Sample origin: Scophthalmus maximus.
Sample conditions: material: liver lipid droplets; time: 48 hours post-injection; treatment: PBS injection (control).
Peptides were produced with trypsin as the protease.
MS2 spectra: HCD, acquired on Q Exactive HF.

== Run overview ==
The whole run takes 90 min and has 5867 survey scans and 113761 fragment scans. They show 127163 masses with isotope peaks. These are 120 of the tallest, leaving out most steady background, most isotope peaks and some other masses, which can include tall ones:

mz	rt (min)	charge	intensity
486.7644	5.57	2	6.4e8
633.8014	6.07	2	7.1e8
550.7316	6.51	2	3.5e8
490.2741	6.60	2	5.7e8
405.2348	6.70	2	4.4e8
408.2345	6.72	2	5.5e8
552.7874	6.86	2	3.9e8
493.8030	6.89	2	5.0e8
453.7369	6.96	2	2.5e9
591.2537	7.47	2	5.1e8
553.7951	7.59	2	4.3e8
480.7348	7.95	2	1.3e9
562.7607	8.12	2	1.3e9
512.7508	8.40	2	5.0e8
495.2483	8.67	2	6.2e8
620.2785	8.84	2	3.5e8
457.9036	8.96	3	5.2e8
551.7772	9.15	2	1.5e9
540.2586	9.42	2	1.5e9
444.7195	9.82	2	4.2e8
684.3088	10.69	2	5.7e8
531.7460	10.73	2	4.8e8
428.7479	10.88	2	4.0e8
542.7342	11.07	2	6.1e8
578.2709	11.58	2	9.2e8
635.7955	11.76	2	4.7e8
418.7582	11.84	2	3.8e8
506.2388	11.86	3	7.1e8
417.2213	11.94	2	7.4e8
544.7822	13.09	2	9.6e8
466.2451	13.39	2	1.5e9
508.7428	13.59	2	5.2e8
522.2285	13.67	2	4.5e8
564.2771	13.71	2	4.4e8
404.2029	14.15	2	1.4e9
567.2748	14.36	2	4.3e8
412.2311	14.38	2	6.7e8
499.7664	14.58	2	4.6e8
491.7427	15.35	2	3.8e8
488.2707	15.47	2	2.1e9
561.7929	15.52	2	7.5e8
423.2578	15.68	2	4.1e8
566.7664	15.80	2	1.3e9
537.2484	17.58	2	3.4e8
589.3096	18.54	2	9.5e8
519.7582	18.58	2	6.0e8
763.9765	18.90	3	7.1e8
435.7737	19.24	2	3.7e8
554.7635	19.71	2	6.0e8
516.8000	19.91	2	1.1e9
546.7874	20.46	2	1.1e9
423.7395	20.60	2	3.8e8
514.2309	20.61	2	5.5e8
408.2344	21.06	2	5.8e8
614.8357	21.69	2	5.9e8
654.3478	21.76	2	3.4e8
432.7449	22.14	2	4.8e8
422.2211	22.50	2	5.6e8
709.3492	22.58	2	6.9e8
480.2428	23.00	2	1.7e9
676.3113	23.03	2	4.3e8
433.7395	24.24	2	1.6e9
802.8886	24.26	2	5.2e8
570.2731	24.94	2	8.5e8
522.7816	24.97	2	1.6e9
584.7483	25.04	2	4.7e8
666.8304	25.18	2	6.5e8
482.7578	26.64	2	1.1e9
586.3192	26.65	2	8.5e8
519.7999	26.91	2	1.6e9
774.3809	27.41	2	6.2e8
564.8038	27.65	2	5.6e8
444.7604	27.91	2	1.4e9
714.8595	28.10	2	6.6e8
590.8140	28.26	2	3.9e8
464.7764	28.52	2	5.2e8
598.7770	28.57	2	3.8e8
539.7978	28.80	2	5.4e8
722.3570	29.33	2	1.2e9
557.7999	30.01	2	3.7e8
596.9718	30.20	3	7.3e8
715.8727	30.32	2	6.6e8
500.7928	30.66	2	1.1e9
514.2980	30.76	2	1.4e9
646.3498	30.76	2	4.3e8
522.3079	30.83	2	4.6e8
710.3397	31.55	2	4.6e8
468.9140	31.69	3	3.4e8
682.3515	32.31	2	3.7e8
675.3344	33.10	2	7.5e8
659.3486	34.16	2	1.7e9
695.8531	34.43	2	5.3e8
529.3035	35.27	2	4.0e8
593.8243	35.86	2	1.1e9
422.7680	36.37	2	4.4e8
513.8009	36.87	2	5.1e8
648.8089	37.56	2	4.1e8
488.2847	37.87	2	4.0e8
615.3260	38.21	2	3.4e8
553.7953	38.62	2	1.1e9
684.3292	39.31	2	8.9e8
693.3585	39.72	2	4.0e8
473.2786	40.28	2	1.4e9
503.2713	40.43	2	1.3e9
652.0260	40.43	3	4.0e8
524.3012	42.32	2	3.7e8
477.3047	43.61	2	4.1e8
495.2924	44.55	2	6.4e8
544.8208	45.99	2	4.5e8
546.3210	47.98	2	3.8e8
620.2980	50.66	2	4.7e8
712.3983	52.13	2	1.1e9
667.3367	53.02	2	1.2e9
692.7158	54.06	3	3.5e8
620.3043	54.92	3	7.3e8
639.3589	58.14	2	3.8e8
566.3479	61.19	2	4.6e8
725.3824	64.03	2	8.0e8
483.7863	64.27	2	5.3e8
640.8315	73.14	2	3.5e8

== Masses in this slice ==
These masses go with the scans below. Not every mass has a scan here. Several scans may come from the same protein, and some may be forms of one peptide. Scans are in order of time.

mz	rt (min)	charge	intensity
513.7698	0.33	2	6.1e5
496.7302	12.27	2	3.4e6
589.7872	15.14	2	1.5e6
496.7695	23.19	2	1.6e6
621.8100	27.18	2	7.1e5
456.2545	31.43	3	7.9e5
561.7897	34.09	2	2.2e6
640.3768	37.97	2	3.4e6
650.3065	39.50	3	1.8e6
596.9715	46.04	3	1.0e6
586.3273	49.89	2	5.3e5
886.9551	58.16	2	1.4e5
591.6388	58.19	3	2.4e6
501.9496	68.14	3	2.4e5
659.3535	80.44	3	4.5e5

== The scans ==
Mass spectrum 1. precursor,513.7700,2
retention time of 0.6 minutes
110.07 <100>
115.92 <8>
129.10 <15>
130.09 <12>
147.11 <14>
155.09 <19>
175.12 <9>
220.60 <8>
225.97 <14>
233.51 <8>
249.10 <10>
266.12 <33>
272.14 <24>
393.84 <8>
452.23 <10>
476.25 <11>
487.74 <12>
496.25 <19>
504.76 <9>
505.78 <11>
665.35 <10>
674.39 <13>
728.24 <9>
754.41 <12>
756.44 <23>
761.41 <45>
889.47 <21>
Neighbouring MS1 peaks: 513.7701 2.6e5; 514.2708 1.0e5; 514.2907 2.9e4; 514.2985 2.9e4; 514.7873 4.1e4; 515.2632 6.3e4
Possible identities:
#1 HQSVVNNTK 0.99
Protein: Ig-like domain-containing protein (A0A8D3AFN8)
Ions assigned: {"110.07": "H immonium", "129.10": "y(1)-H2O", "130.09": "y(1)-NH3", "147.11": "y(1)", "249.10": "b(2)-NH3", "266.12": "b(2)", "452.23": "b(4)", "476.25": "y(4)", "504.76": "prec-H2O(2+)", "665.35": "b(6)", "674.39": "y(6)", "761.41": "y(7)", "889.47": "y(8)"}

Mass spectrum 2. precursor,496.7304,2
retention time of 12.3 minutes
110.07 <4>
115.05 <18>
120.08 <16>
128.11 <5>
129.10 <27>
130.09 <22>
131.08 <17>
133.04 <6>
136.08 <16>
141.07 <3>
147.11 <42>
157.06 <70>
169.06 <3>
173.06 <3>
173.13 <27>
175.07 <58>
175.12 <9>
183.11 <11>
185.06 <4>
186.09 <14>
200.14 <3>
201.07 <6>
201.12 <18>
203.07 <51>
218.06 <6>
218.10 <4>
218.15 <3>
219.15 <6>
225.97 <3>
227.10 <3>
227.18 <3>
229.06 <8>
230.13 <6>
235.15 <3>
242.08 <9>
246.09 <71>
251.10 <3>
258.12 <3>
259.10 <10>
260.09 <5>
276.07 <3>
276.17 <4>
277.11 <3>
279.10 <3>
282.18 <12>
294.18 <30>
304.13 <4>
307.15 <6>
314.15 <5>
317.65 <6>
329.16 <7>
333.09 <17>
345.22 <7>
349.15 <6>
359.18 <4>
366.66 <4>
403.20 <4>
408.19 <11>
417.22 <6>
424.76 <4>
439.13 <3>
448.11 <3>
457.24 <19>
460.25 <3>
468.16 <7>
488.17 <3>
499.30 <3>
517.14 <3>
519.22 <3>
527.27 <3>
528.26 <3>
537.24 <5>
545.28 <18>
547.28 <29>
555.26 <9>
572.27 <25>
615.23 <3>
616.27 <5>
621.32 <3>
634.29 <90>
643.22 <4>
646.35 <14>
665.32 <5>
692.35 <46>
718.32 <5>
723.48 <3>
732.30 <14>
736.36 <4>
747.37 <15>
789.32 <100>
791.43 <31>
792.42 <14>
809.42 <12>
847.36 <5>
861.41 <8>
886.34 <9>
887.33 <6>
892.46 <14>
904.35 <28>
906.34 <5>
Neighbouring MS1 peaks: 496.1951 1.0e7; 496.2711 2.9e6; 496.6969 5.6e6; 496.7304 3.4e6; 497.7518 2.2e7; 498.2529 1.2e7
Possible identities:
#1 MNIPETC[Carbamidomethyl]K 0.99
Protein: Ig-like domain-containing protein (A0A8D3AFN8)
Ions assigned: {"129.10": "y(1)-H2O", "130.09": "y(1)-NH3", "133.04": "C(cam) immonium", "147.11": "y(1)", "218.10": "a(2)", "229.06": "b(2)-NH3", "246.09": "b(2)", "307.15": "y(2)", "317.65": "y(5)(2+)", "359.18": "b(3)", "408.19": "y(3)", "519.22": "y(4)-H2O", "537.24": "y(4)", "616.27": "y(5)-H2O", "634.29": "y(5)", "747.37": "y(6)", "861.41": "y(7)"}

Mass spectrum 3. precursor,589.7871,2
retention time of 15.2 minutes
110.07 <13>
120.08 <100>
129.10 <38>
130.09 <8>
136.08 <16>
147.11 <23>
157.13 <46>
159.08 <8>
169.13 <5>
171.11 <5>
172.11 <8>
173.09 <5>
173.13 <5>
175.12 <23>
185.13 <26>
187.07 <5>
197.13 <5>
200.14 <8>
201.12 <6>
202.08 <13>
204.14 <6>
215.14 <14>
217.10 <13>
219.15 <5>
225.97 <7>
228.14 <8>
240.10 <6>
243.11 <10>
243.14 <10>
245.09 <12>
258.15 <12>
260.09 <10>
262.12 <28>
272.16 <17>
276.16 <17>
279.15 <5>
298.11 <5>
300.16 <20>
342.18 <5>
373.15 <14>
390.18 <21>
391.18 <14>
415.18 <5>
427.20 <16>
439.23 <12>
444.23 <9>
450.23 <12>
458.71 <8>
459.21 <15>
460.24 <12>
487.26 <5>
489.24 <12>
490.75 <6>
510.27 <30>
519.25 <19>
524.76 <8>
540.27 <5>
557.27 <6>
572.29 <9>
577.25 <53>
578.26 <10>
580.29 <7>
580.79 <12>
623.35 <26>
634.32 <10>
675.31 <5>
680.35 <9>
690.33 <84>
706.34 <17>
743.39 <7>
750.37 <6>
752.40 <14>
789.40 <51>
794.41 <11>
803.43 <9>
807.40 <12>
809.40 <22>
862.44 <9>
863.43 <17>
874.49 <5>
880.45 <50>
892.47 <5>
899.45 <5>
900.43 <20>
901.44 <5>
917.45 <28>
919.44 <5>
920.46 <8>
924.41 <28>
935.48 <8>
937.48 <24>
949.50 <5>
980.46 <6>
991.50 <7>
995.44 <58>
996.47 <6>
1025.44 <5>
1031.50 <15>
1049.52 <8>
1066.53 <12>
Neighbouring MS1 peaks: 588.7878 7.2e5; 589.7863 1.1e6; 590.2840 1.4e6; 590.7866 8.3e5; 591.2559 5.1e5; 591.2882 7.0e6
Possible identities:
#1 FNQVLGEDEK 0.99
Protein: PDS5 cohesin associated factor A (PDS5A, A0A2U9BNS1)
Ions assigned: {"120.08": "F immonium", "129.10": "y(1)-H2O", "130.09": "y(1)-NH3", "147.11": "y(1)", "245.09": "b(2)-NH3", "258.15": "y(2)-H2O", "262.12": "b(2)", "276.16": "y(2)", "300.16": "internal-LGE", "373.15": "b(3)-NH3", "390.18": "b(3)", "391.18": "y(3)", "415.18": "internal-LGED", "450.23": "y(8)-H2O(2+)", "489.24": "b(4)", "577.25": "y(5)", "690.33": "y(6)", "789.40": "y(7)", "899.45": "y(8)-H2O", "900.43": "y(8)-NH3", "917.45": "y(8)", "1031.50": "y(9)"}

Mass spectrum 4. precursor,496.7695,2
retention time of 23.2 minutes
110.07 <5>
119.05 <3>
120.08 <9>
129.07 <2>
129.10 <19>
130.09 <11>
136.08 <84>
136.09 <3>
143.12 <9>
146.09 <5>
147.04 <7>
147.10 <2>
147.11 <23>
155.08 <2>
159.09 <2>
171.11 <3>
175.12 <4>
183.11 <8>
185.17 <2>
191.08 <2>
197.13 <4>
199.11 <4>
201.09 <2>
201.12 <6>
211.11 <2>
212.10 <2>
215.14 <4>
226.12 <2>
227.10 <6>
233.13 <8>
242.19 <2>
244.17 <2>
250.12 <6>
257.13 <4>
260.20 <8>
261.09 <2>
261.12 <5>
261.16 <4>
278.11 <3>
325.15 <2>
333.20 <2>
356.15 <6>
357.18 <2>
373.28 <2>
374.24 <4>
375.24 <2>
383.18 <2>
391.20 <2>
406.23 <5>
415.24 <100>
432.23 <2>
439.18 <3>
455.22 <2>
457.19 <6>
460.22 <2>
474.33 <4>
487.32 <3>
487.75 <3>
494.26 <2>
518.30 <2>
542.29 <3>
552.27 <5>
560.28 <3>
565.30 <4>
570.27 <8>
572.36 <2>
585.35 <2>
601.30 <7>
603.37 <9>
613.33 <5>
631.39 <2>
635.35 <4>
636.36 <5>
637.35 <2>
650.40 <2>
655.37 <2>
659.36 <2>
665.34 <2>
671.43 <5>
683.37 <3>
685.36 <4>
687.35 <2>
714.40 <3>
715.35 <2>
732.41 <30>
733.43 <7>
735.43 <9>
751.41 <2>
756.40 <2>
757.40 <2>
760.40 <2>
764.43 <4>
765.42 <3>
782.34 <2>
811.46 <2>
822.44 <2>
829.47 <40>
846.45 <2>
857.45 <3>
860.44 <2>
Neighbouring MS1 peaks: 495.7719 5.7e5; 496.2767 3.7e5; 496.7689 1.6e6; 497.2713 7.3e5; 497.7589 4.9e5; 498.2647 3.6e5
Possible identities:
#1 YPEETILK 0.99
Protein: iodotyrosine deiodinase (SMAX5B_008348, A0A2U9CW70)
Ions assigned: {"129.10": "y(1)-H2O", "130.09": "y(1)-NH3", "136.08": "Y immonium", "147.11": "y(1)", "197.13": "internal-TI-H2O", "199.11": "internal-PE-CO", "215.14": "internal-TI", "227.10": "internal-PE", "233.13": "a(2)", "242.19": "y(2)-H2O", "260.20": "y(2)", "261.12": "b(2)", "356.15": "internal-PEE", "373.28": "y(3)", "406.23": "y(7)-H2O(2+)", "415.24": "y(7)(2+)", "457.19": "internal-PEET", "474.33": "y(4)", "603.37": "y(5)", "714.40": "y(6)-H2O", "732.41": "y(6)", "811.46": "y(7)-H2O", "829.47": "y(7)"}

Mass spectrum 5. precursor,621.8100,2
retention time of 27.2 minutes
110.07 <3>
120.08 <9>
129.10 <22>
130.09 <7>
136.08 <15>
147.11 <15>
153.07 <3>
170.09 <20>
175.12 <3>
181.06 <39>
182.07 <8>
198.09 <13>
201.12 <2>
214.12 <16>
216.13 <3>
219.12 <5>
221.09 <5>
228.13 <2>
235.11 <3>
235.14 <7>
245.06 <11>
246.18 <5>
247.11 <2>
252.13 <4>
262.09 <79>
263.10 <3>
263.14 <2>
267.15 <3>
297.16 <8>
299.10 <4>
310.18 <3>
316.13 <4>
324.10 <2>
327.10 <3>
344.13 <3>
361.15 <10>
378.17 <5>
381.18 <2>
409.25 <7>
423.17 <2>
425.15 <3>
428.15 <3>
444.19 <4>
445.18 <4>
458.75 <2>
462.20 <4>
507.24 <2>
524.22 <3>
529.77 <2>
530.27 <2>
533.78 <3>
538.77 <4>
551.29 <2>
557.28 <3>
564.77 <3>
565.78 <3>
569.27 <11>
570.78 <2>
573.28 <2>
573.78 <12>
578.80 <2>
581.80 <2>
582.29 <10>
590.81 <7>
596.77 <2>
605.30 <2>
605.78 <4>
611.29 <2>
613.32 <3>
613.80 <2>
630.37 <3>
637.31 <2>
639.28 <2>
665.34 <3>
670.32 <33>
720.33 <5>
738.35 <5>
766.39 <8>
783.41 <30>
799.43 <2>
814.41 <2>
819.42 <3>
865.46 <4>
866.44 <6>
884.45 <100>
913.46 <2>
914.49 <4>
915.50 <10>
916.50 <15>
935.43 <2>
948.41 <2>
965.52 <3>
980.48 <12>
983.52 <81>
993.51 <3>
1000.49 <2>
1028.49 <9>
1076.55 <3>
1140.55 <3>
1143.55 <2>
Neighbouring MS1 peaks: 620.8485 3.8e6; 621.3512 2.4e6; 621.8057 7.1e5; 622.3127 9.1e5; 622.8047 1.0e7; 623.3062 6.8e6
Possible identities:
#1 VYDVTNAASFR 0.80
#2 anything else 0.20
Protein: small monomeric GTPase (rab33ba, A0A2U9C8R5), if the peptide is right
Ions assigned: {"120.08": "F immonium", "136.08": "Y immonium", "175.12": "y(1)", "235.14": "a(2)", "263.14": "b(2)", "267.15": "y(5)-H2O(2+)", "378.17": "b(3)", "551.29": "y(5)", "665.34": "y(6)", "766.39": "y(7)", "865.46": "y(8)", "980.48": "y(9)", "1143.55": "y(10)"}

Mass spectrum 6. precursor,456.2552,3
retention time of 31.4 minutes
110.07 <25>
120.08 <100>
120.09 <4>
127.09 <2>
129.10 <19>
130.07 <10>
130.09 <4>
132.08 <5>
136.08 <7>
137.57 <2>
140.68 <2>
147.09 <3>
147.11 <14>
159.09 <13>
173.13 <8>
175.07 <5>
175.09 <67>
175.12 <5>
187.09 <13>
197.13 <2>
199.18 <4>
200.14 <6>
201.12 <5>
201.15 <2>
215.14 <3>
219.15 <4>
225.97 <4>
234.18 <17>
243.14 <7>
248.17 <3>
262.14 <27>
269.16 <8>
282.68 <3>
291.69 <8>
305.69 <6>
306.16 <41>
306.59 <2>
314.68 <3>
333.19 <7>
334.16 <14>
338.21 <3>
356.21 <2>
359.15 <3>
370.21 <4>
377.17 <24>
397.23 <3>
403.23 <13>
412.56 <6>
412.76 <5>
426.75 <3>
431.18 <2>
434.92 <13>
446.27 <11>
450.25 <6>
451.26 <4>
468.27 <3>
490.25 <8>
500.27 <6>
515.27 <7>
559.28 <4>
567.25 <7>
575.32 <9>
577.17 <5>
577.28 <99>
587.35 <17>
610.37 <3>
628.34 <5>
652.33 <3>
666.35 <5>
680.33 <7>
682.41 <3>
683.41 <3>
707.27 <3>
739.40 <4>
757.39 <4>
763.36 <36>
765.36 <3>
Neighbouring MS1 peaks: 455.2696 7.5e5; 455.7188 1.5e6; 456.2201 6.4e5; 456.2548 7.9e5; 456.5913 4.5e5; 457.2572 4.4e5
Possible identities:
#1 RKPLDEIM[Oxidation]VHI 0.90
Protein: iodotyrosine deiodinase (SMAX5B_008348, A0A2U9CW70)
Ions assigned: {"110.07": "H immonium", "248.17": "b(4)(2+)", "269.16": "y(2)", "305.69": "b(5)(2+)", "314.68": "y(5)(2+)", "370.21": "b(6)(2+)", "426.75": "b(7)(2+)", "434.92": "prec-CH4SO(3+)", "450.25": "prec-H2O(3+)", "500.27": "b(8)(2+)", "515.27": "y(4)", "610.37": "b(5)", "628.34": "y(5)", "739.40": "b(6)", "757.39": "y(6)"}
Probably mixed in: FWSIDDK (2+, m/z 455.72): y(1) 147.11, y(2) 262.14, b(2) 334.16, y(3) 377.17, y(4) 490.25, y(5) 577.28, y(6) 763.36

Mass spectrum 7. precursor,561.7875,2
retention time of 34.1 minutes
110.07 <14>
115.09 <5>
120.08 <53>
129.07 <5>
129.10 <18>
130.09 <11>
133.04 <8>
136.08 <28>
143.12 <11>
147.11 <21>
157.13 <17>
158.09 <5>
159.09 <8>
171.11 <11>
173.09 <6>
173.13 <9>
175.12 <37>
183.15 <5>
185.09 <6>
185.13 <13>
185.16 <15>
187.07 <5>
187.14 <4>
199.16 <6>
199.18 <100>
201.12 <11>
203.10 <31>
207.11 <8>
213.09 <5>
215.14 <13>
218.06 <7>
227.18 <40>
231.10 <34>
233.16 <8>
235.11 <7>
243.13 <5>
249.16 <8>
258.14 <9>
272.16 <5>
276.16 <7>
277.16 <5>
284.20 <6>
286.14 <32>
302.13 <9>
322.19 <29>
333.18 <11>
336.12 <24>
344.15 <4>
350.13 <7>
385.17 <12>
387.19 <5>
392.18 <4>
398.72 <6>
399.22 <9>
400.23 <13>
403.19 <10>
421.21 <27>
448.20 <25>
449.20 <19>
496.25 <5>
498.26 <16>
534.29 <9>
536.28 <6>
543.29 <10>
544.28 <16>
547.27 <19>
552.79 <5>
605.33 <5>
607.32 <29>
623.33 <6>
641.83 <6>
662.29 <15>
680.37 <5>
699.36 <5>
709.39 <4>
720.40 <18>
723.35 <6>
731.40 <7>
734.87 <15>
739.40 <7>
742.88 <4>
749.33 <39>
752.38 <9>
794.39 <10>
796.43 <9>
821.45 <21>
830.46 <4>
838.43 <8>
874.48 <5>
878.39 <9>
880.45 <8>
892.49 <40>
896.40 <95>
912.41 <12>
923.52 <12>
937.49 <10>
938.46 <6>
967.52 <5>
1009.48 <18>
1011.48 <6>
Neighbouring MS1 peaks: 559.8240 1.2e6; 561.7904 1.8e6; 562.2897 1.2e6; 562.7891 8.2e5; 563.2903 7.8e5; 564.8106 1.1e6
Possible identities:
#1 TEATIAVDFR 0.90
Protein: small monomeric GTPase (rab33ba, A0A2U9C8R5)
Ions assigned: {"120.08": "F immonium", "158.09": "y(1)-NH3", "175.12": "y(1)", "203.10": "a(2)", "213.09": "b(2)-H2O", "231.10": "b(2)", "284.20": "internal-IAV", "286.14": "internal-AVD", "302.13": "b(3)", "322.19": "y(2)", "385.17": "b(4)-H2O", "399.22": "internal-IAVD", "536.28": "y(4)", "552.79": "prec-H2O(2+)", "607.32": "y(5)", "720.40": "y(6)", "821.45": "y(7)", "874.48": "y(8)-H2O", "892.49": "y(8)"}

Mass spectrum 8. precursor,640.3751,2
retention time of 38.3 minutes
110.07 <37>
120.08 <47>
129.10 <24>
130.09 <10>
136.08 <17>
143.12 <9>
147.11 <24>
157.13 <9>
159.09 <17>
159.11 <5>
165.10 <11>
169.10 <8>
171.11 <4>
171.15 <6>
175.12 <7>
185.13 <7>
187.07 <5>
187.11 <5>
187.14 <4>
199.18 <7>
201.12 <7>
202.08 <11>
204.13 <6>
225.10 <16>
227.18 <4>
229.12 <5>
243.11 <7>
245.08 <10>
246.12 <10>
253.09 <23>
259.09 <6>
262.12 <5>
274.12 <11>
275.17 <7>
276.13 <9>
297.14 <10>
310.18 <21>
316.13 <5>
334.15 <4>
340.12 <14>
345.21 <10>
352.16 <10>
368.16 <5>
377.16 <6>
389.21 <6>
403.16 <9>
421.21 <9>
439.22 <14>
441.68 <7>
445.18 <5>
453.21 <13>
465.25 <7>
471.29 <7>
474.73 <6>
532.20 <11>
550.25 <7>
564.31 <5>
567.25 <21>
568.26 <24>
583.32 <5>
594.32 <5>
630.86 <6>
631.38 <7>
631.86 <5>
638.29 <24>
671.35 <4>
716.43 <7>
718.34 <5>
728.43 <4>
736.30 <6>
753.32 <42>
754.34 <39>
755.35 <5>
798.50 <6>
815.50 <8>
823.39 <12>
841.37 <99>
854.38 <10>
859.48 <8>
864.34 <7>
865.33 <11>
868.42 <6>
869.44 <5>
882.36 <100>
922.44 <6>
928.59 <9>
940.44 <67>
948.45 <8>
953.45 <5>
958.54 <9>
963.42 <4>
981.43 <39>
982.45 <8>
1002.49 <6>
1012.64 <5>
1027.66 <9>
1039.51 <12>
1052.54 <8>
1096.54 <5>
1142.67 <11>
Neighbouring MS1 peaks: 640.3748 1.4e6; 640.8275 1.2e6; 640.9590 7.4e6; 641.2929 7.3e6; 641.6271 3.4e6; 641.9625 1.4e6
Possible identities:
#1 HDVIVTIINAGK 0.99
Protein: PDS5 cohesin associated factor A (PDS5A, A0A2U9BNS1)
Ions assigned: {"110.07": "H immonium", "129.10": "y(1)-H2O", "130.09": "y(1)-NH3", "147.11": "y(1)", "187.11": "y(2)-NH3", "204.13": "y(2)", "225.10": "a(2)", "253.09": "b(2)", "275.17": "y(3)", "334.15": "b(3)-H2O", "352.16": "b(3)", "389.21": "y(4)", "465.25": "b(4)", "564.31": "b(5)", "631.86": "prec-NH3(2+)", "716.43": "y(7)", "815.50": "y(8)", "928.59": "y(9)", "1027.66": "y(10)", "1142.67": "y(11)"}
Probably mixed in: SHDLNADEVVSWEEYK (3+, m/z 640.96): y(2) 310.18, b(3) 340.12, y(3) 439.22, b(4) 453.21, b(5) 567.25, y(4) 568.26, b(6) 638.29, b(7) 753.32, y(5) 754.34, y(6) 841.37, b(8) 882.36, y(7) 940.44, b(9) 981.43, y(8) 1039.51

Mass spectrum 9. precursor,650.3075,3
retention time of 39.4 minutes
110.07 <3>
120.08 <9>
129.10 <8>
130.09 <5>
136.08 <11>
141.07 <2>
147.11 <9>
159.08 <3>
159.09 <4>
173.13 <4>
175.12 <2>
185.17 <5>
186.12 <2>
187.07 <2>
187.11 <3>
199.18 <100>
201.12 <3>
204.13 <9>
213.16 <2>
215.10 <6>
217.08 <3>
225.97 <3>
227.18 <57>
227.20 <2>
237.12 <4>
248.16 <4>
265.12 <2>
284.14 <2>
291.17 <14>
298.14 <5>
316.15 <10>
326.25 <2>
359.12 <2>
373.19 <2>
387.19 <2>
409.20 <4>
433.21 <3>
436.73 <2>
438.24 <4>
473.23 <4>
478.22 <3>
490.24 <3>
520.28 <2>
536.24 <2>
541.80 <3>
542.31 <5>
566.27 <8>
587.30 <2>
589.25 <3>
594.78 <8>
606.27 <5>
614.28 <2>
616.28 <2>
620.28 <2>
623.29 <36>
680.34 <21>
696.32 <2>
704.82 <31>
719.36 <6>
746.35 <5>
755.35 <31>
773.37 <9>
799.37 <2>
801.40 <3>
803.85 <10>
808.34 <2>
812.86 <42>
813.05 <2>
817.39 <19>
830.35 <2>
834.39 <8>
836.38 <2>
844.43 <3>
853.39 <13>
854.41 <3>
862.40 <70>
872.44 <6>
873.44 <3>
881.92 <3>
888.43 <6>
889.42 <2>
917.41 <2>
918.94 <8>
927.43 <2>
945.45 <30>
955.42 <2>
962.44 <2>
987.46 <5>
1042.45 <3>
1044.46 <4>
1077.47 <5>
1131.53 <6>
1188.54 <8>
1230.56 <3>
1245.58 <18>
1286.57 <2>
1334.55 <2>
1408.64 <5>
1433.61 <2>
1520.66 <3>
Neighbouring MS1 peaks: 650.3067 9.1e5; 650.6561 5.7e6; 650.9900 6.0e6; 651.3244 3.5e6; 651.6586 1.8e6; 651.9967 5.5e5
Possible identities:
#1 ADFRPWVDQDLQDDTK 0.90
Protein: iodotyrosine deiodinase (SMAX5B_008348, A0A2U9CW70)
Ions assigned: {"120.08": "F immonium", "129.10": "y(1)-H2O", "130.09": "y(1)-NH3", "147.11": "y(1)", "159.08": "a(2)", "159.09": "W immonium", "187.07": "b(2)", "248.16": "y(2)", "387.19": "b(6)(2+)", "436.73": "b(7)(2+)", "478.22": "y(4)", "490.24": "b(4)", "587.30": "b(5)", "589.25": "y(5)-NH3", "606.27": "y(5)", "719.36": "y(6)", "773.37": "b(6)", "799.37": "y(13)-H2O(2+)", "834.39": "y(7)", "872.44": "b(7)", "881.92": "y(14)(2+)", "962.44": "y(8)", "987.46": "b(8)", "1077.47": "y(9)", "1230.56": "b(10)"}
Probably mixed in: IIVDTYGGWGAHGGGAFSGK (3+, m/z 650.66): y(2) 204.13, b(2) 227.18, y(3) 291.17, b(3) 326.25, y(4) 438.24, y(8) 680.34, y(9) 817.39, y(10) 888.43, y(11) 945.45, y(12) 1131.53, y(14) 1245.58, y(15) 1408.64

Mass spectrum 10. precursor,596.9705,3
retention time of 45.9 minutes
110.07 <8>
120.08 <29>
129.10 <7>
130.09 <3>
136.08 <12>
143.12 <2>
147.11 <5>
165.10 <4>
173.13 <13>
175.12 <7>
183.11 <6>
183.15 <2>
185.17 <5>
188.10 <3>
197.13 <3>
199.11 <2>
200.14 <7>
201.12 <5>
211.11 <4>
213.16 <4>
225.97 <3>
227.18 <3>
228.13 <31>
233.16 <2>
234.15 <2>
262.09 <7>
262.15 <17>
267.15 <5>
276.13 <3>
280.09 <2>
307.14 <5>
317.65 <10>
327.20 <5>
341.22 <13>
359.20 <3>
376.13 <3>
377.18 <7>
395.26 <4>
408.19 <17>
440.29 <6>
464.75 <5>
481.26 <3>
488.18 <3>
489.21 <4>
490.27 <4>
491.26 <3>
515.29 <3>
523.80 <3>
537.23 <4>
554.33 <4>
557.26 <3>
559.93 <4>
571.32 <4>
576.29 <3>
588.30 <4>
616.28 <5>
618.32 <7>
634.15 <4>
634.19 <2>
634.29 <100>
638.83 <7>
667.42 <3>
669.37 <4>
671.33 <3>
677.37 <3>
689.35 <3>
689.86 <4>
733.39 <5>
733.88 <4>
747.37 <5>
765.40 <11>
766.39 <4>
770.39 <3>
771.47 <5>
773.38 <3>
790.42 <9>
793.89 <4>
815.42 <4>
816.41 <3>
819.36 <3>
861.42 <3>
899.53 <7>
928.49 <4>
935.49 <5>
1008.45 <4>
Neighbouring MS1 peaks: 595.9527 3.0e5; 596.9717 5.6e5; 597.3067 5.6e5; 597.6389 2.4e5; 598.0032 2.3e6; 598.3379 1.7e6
Relative to scan 2, the neutral mass is about 796.44 Da heavier. The peaks in common include that scan's y(1), y(2), y(3), y(4), y(5), y(5)(2+), y(6) and y(7).
Possible identities:
#1 INLVNLNM[Oxidation]NIPETC[Carbamidomethyl]K 0.99
Protein: Ig-like domain-containing protein (A0A8D3AFN8)
Ions assigned: {"129.10": "y(1)-H2O", "130.09": "y(1)-NH3", "147.11": "y(1)", "185.17": "internal-LV-CO", "200.14": "a(2)", "211.11": "b(2)-NH3", "213.16": "internal-LV", "228.13": "b(2)", "262.09": "internal-NM[Oxidation]", "307.14": "y(2)", "317.65": "y(5)(2+)", "327.20": "internal-NLV", "341.22": "b(3)", "376.13": "internal-NM[Oxidation]N", "408.19": "y(3)", "440.29": "b(4)", "488.18": "internal-PETC[Carbamidomethyl]", "489.21": "internal-NLNM[Oxidation]", "537.23": "y(4)", "554.33": "b(5)", "616.28": "y(5)-H2O", "634.29": "y(5)", "667.42": "b(6)", "747.37": "y(6)", "861.42": "y(7)", "928.49": "b(8)", "1008.45": "y(8)"}

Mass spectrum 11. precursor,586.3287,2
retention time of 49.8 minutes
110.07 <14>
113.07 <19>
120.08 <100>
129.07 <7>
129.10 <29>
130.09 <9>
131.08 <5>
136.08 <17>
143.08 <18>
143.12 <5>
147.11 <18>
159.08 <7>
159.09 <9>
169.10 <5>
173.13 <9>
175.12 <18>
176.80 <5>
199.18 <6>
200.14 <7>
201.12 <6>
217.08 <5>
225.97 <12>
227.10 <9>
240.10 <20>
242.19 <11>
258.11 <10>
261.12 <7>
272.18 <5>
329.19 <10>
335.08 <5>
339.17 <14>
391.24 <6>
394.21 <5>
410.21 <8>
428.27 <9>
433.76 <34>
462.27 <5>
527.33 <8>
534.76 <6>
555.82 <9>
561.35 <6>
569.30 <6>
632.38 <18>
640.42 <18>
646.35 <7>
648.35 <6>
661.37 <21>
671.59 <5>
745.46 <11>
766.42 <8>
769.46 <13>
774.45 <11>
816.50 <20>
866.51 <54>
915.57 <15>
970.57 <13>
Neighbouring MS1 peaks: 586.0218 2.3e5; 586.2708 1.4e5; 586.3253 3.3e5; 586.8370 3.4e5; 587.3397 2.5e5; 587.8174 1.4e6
Possible identities:
#1 TGFPELVVGPR 0.99
Protein: PPC domain-containing protein (F2P81_024589, A0A6A4RUK9)
Ions assigned: {"120.08": "F immonium", "131.08": "a(2)", "159.08": "b(2)", "175.12": "y(1)", "272.18": "y(2)", "329.19": "y(3)", "428.27": "y(4)", "433.76": "y(8)(2+)", "527.33": "y(5)", "640.42": "y(6)", "769.46": "y(7)", "866.51": "y(8)"}
Probably mixed in: EQVALAVAMIK (2+, m/z 586.84): y(1) 147.11, b(2) 258.11, y(3) 391.24, y(4) 462.27, y(5) 561.35, y(6) 632.38, y(8) 816.50, y(9) 915.57

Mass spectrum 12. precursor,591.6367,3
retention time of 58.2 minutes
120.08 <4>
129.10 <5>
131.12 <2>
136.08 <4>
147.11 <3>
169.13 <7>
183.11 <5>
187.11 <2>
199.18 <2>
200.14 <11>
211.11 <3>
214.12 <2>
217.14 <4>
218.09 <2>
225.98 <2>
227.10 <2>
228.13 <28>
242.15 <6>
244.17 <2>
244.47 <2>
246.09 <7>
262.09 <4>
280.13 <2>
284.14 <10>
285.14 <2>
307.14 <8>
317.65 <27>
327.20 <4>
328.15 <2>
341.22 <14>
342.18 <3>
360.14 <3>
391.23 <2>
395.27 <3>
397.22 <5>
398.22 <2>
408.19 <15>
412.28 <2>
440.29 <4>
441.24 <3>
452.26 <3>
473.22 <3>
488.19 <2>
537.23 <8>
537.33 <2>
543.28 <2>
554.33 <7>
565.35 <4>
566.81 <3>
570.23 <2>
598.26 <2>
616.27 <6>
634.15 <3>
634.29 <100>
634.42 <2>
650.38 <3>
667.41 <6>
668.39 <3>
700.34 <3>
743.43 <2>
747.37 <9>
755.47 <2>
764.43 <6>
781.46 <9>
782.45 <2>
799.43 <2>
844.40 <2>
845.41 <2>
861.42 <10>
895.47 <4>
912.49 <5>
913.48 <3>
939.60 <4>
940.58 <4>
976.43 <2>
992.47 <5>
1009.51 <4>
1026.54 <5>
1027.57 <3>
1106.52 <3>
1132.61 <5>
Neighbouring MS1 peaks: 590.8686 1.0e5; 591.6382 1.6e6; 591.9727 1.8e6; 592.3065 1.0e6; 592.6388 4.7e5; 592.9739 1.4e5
Against scan 10, the neutral mass is about 16.00 Da lighter. The peaks in common include that scan's b(6), y(1), y(2), y(3), y(5), y(5)(2+), y(6) and y(7). Moved by the same mass: that scan's b(8) to 912.49.
Possible identities:
#1 INLVNLNMNIPETC[Carbamidomethyl]K 0.99
Protein: Ig-like domain-containing protein (A0A8D3AFN8)
Ions assigned: {"129.10": "y(1)-H2O", "147.11": "y(1)", "200.14": "a(2)", "211.11": "b(2)-NH3", "214.12": "internal-VN", "218.09": "internal-NM-CO", "227.10": "internal-PE", "228.13": "b(2)", "246.09": "internal-NM", "262.09": "internal-TC[Carbamidomethyl]", "307.14": "y(2)", "317.65": "y(5)(2+)", "327.20": "internal-NLV", "341.22": "b(3)", "342.18": "internal-NLN", "360.14": "internal-NMN", "408.19": "y(3)", "440.29": "b(4)", "441.24": "internal-NLVN", "473.22": "internal-NLNM", "554.33": "b(5)", "616.27": "y(5)-H2O", "634.29": "y(5)", "650.38": "b(6)-NH3", "667.41": "b(6)", "747.37": "y(6)", "764.43": "b(7)-NH3", "781.46": "b(7)", "861.42": "y(7)", "895.47": "b(8)-NH3", "912.49": "b(8)", "1009.51": "b(9)-NH3", "1026.54": "b(9)"}

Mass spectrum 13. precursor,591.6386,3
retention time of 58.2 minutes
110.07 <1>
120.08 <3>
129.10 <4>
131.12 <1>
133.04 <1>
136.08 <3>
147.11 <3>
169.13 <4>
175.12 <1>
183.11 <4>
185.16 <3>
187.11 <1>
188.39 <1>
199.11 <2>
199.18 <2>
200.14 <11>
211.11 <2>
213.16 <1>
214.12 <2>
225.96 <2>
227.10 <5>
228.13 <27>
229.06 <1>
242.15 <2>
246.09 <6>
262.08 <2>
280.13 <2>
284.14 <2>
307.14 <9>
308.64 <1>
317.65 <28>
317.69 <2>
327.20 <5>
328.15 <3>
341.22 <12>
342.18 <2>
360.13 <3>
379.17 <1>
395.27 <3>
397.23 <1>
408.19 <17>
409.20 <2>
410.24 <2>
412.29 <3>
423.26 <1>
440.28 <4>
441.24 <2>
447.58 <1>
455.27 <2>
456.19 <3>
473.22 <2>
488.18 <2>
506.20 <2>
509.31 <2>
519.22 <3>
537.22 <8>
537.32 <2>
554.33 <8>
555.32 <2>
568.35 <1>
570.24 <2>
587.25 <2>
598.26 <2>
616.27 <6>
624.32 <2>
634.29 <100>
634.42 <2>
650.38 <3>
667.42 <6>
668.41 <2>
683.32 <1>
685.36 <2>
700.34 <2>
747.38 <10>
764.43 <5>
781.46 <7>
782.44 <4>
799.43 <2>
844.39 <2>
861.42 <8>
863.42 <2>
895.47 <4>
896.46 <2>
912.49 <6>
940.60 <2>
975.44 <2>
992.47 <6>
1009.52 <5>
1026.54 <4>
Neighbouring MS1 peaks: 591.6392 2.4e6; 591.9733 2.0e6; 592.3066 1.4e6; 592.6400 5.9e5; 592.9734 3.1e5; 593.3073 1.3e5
Same precursor as scan 12 and at about the same time. Shared peaks include that scan's b(9), y(1), y(2), y(3), y(5), y(5)(2+), y(6) and y(7).
Possible identities:
#1 INLVNLNMNIPETC[Carbamidomethyl]K 0.99
Protein: Ig-like domain-containing protein (A0A8D3AFN8)
Ions assigned: {"129.10": "y(1)-H2O", "133.04": "C(cam) immonium", "147.11": "y(1)", "185.16": "internal-LV-CO", "199.11": "internal-PE-CO", "200.14": "a(2)", "211.11": "b(2)-NH3", "213.16": "internal-LV", "214.12": "internal-VN", "227.10": "internal-PE", "228.13": "b(2)", "246.09": "internal-NM", "262.08": "internal-TC[Carbamidomethyl]", "307.14": "y(2)", "308.64": "y(5)-H2O(2+)", "317.65": "y(5)(2+)", "327.20": "internal-NLV", "328.15": "internal-PET", "341.22": "b(3)", "342.18": "internal-NLN", "360.13": "internal-NMN", "408.19": "y(3)", "412.29": "a(4)", "423.26": "b(4)-NH3", "440.28": "b(4)", "473.22": "internal-NLNM", "488.18": "internal-PETC[Carbamidomethyl]", "519.22": "y(4)-H2O", "554.33": "b(5)", "616.27": "y(5)-H2O", "634.29": "y(5)", "650.38": "b(6)-NH3", "747.38": "y(6)", "764.43": "b(7)-NH3", "781.46": "b(7)", "844.39": "y(7)-NH3", "861.42": "y(7)", "895.47": "b(8)-NH3", "912.49": "b(8)", "992.47": "y(8)", "1009.52": "b(9)-NH3", "1026.54": "b(9)"}

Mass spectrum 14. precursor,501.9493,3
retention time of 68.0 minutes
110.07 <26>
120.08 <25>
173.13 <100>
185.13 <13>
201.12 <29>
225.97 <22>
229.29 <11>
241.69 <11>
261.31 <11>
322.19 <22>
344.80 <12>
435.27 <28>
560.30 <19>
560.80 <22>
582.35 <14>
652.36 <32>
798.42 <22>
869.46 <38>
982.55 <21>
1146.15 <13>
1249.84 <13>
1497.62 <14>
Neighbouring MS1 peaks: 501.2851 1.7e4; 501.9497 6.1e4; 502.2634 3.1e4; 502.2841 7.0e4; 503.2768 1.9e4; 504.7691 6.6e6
Possible identities:
#1 SLALHLASEFFLR 0.99
Protein: PDS5 cohesin associated factor A (PDS5A, A0A2U9BNS1)
Ions assigned: {"110.07": "H immonium", "120.08": "F immonium", "173.13": "a(2)", "185.13": "internal-LA", "201.12": "b(2)", "322.19": "internal-ALH", "435.27": "y(3)", "560.30": "y(9)(2+)", "560.80": "y(9)(2+) M+1", "582.35": "y(4)", "652.36": "y(11)(2+)", "798.42": "y(6)", "869.46": "y(7)", "982.55": "y(8)"}

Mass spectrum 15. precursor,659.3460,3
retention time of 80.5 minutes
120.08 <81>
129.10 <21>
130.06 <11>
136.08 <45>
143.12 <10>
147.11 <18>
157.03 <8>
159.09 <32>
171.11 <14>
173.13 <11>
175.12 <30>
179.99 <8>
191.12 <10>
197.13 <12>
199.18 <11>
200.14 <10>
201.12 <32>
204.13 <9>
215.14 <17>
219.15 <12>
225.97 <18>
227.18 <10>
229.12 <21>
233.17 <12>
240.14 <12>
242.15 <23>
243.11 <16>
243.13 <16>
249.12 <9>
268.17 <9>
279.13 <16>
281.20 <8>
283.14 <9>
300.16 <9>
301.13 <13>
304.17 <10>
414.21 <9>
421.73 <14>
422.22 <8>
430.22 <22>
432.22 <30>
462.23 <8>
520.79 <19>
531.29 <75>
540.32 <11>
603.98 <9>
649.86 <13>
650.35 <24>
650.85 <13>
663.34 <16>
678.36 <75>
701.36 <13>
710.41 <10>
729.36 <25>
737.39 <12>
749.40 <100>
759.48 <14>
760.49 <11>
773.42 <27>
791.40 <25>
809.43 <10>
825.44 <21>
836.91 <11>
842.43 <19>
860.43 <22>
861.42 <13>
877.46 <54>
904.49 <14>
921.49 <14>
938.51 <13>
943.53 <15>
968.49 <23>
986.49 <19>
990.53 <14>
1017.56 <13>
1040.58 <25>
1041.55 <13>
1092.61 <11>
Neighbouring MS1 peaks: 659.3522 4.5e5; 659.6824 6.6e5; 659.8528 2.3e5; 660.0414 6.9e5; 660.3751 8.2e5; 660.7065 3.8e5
Possible identities:
#1 FGPGQELLGSLQAFVQER 0.99
Protein: PPC domain-containing protein (F2P81_024589, A0A6A4RUK9)
Ions assigned: {"120.08": "F immonium", "143.12": "internal-LG-CO", "171.11": "internal-LG", "173.13": "internal-SL-CO", "175.12": "y(1)", "199.18": "internal-LL-CO", "201.12": "internal-SL", "215.14": "internal-EL-CO", "227.18": "internal-LL", "242.15": "internal-LQ", "243.13": "internal-EL", "283.14": "internal-PGQ", "304.17": "y(2)", "414.21": "y(3)-H2O", "430.22": "y(7)-H2O(2+)", "432.22": "y(3)", "531.29": "y(4)", "678.36": "y(5)", "701.36": "a(7)", "729.36": "b(7)", "749.40": "y(6)", "809.43": "y(14)(2+)", "860.43": "y(7)-NH3", "877.46": "y(7)", "968.49": "b(10)-H2O", "986.49": "b(10)", "990.53": "y(8)"}
Probably mixed in: GANIQLLDLPGIIEGAAQGK (3+, m/z 660.04): y(1) 147.11, y(2) 204.13, b(3) 243.11, y(8) 773.42, b(8) 825.44, y(10) 943.53, y(11) 1040.58, b(11) 1092.61

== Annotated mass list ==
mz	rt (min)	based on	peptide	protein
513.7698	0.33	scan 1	HQSVVNNTK	Ig-like domain-containing protein (A0A8D3AFN8)
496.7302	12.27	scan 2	MNIPETC[Carbamidomethyl]K	Ig-like domain-containing protein (A0A8D3AFN8)
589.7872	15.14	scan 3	FNQVLGEDEK	PDS5A
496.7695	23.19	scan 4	YPEETILK	iodotyrosine deiodinase (A0A2U9CW70)
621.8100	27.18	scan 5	VYDVTNAASFR (uncertain)	rab33ba, if the peptide is right
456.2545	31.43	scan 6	RKPLDEIM[Oxidation]VHI	iodotyrosine deiodinase (A0A2U9CW70)
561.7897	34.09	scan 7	TEATIAVDFR	rab33ba
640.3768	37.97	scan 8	HDVIVTIINAGK	PDS5A
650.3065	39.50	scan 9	ADFRPWVDQDLQDDTK	iodotyrosine deiodinase (A0A2U9CW70)
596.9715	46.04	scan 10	INLVNLNM[Oxidation]NIPETC[Carbamidomethyl]K	Ig-like domain-containing protein (A0A8D3AFN8)
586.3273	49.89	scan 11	TGFPELVVGPR	PPC domain-containing protein (A0A6A4RUK9)
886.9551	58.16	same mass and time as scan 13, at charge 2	INLVNLNMNIPETC[Carbamidomethyl]K	Ig-like domain-containing protein (A0A8D3AFN8)
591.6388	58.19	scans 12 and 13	INLVNLNMNIPETC[Carbamidomethyl]K	Ig-like domain-containing protein (A0A8D3AFN8)
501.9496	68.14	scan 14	SLALHLASEFFLR	PDS5A
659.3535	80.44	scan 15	FGPGQELLGSLQAFVQER	PPC domain-containing protein (A0A6A4RUK9)

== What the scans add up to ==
- Scans 1, 2, 10, 12 and 13: 3 peptides of Ig-like domain-containing protein (A0A8D3AFN8). These scans cover residues 545-553 and 567-581 of its 583 residues.
- Scans 3, 8 and 14: 3 peptides of PDS5 cohesin associated factor A (PDS5A, A0A2U9BNS1). These scans cover residues 62-74, 372-383 and 553-562 of its 1404 residues.
- Scans 4, 6 and 9: 3 peptides of iodotyrosine deiodinase (SMAX5B_008348, A0A2U9CW70). These scans cover residues 45-60, 90-97 and 288-298 of its 298 residues.
- Scans 11 and 15: 2 peptides of PPC domain-containing protein (F2P81_024589, A0A6A4RUK9). These scans cover residues 17-34 and 134-144 of its 151 residues.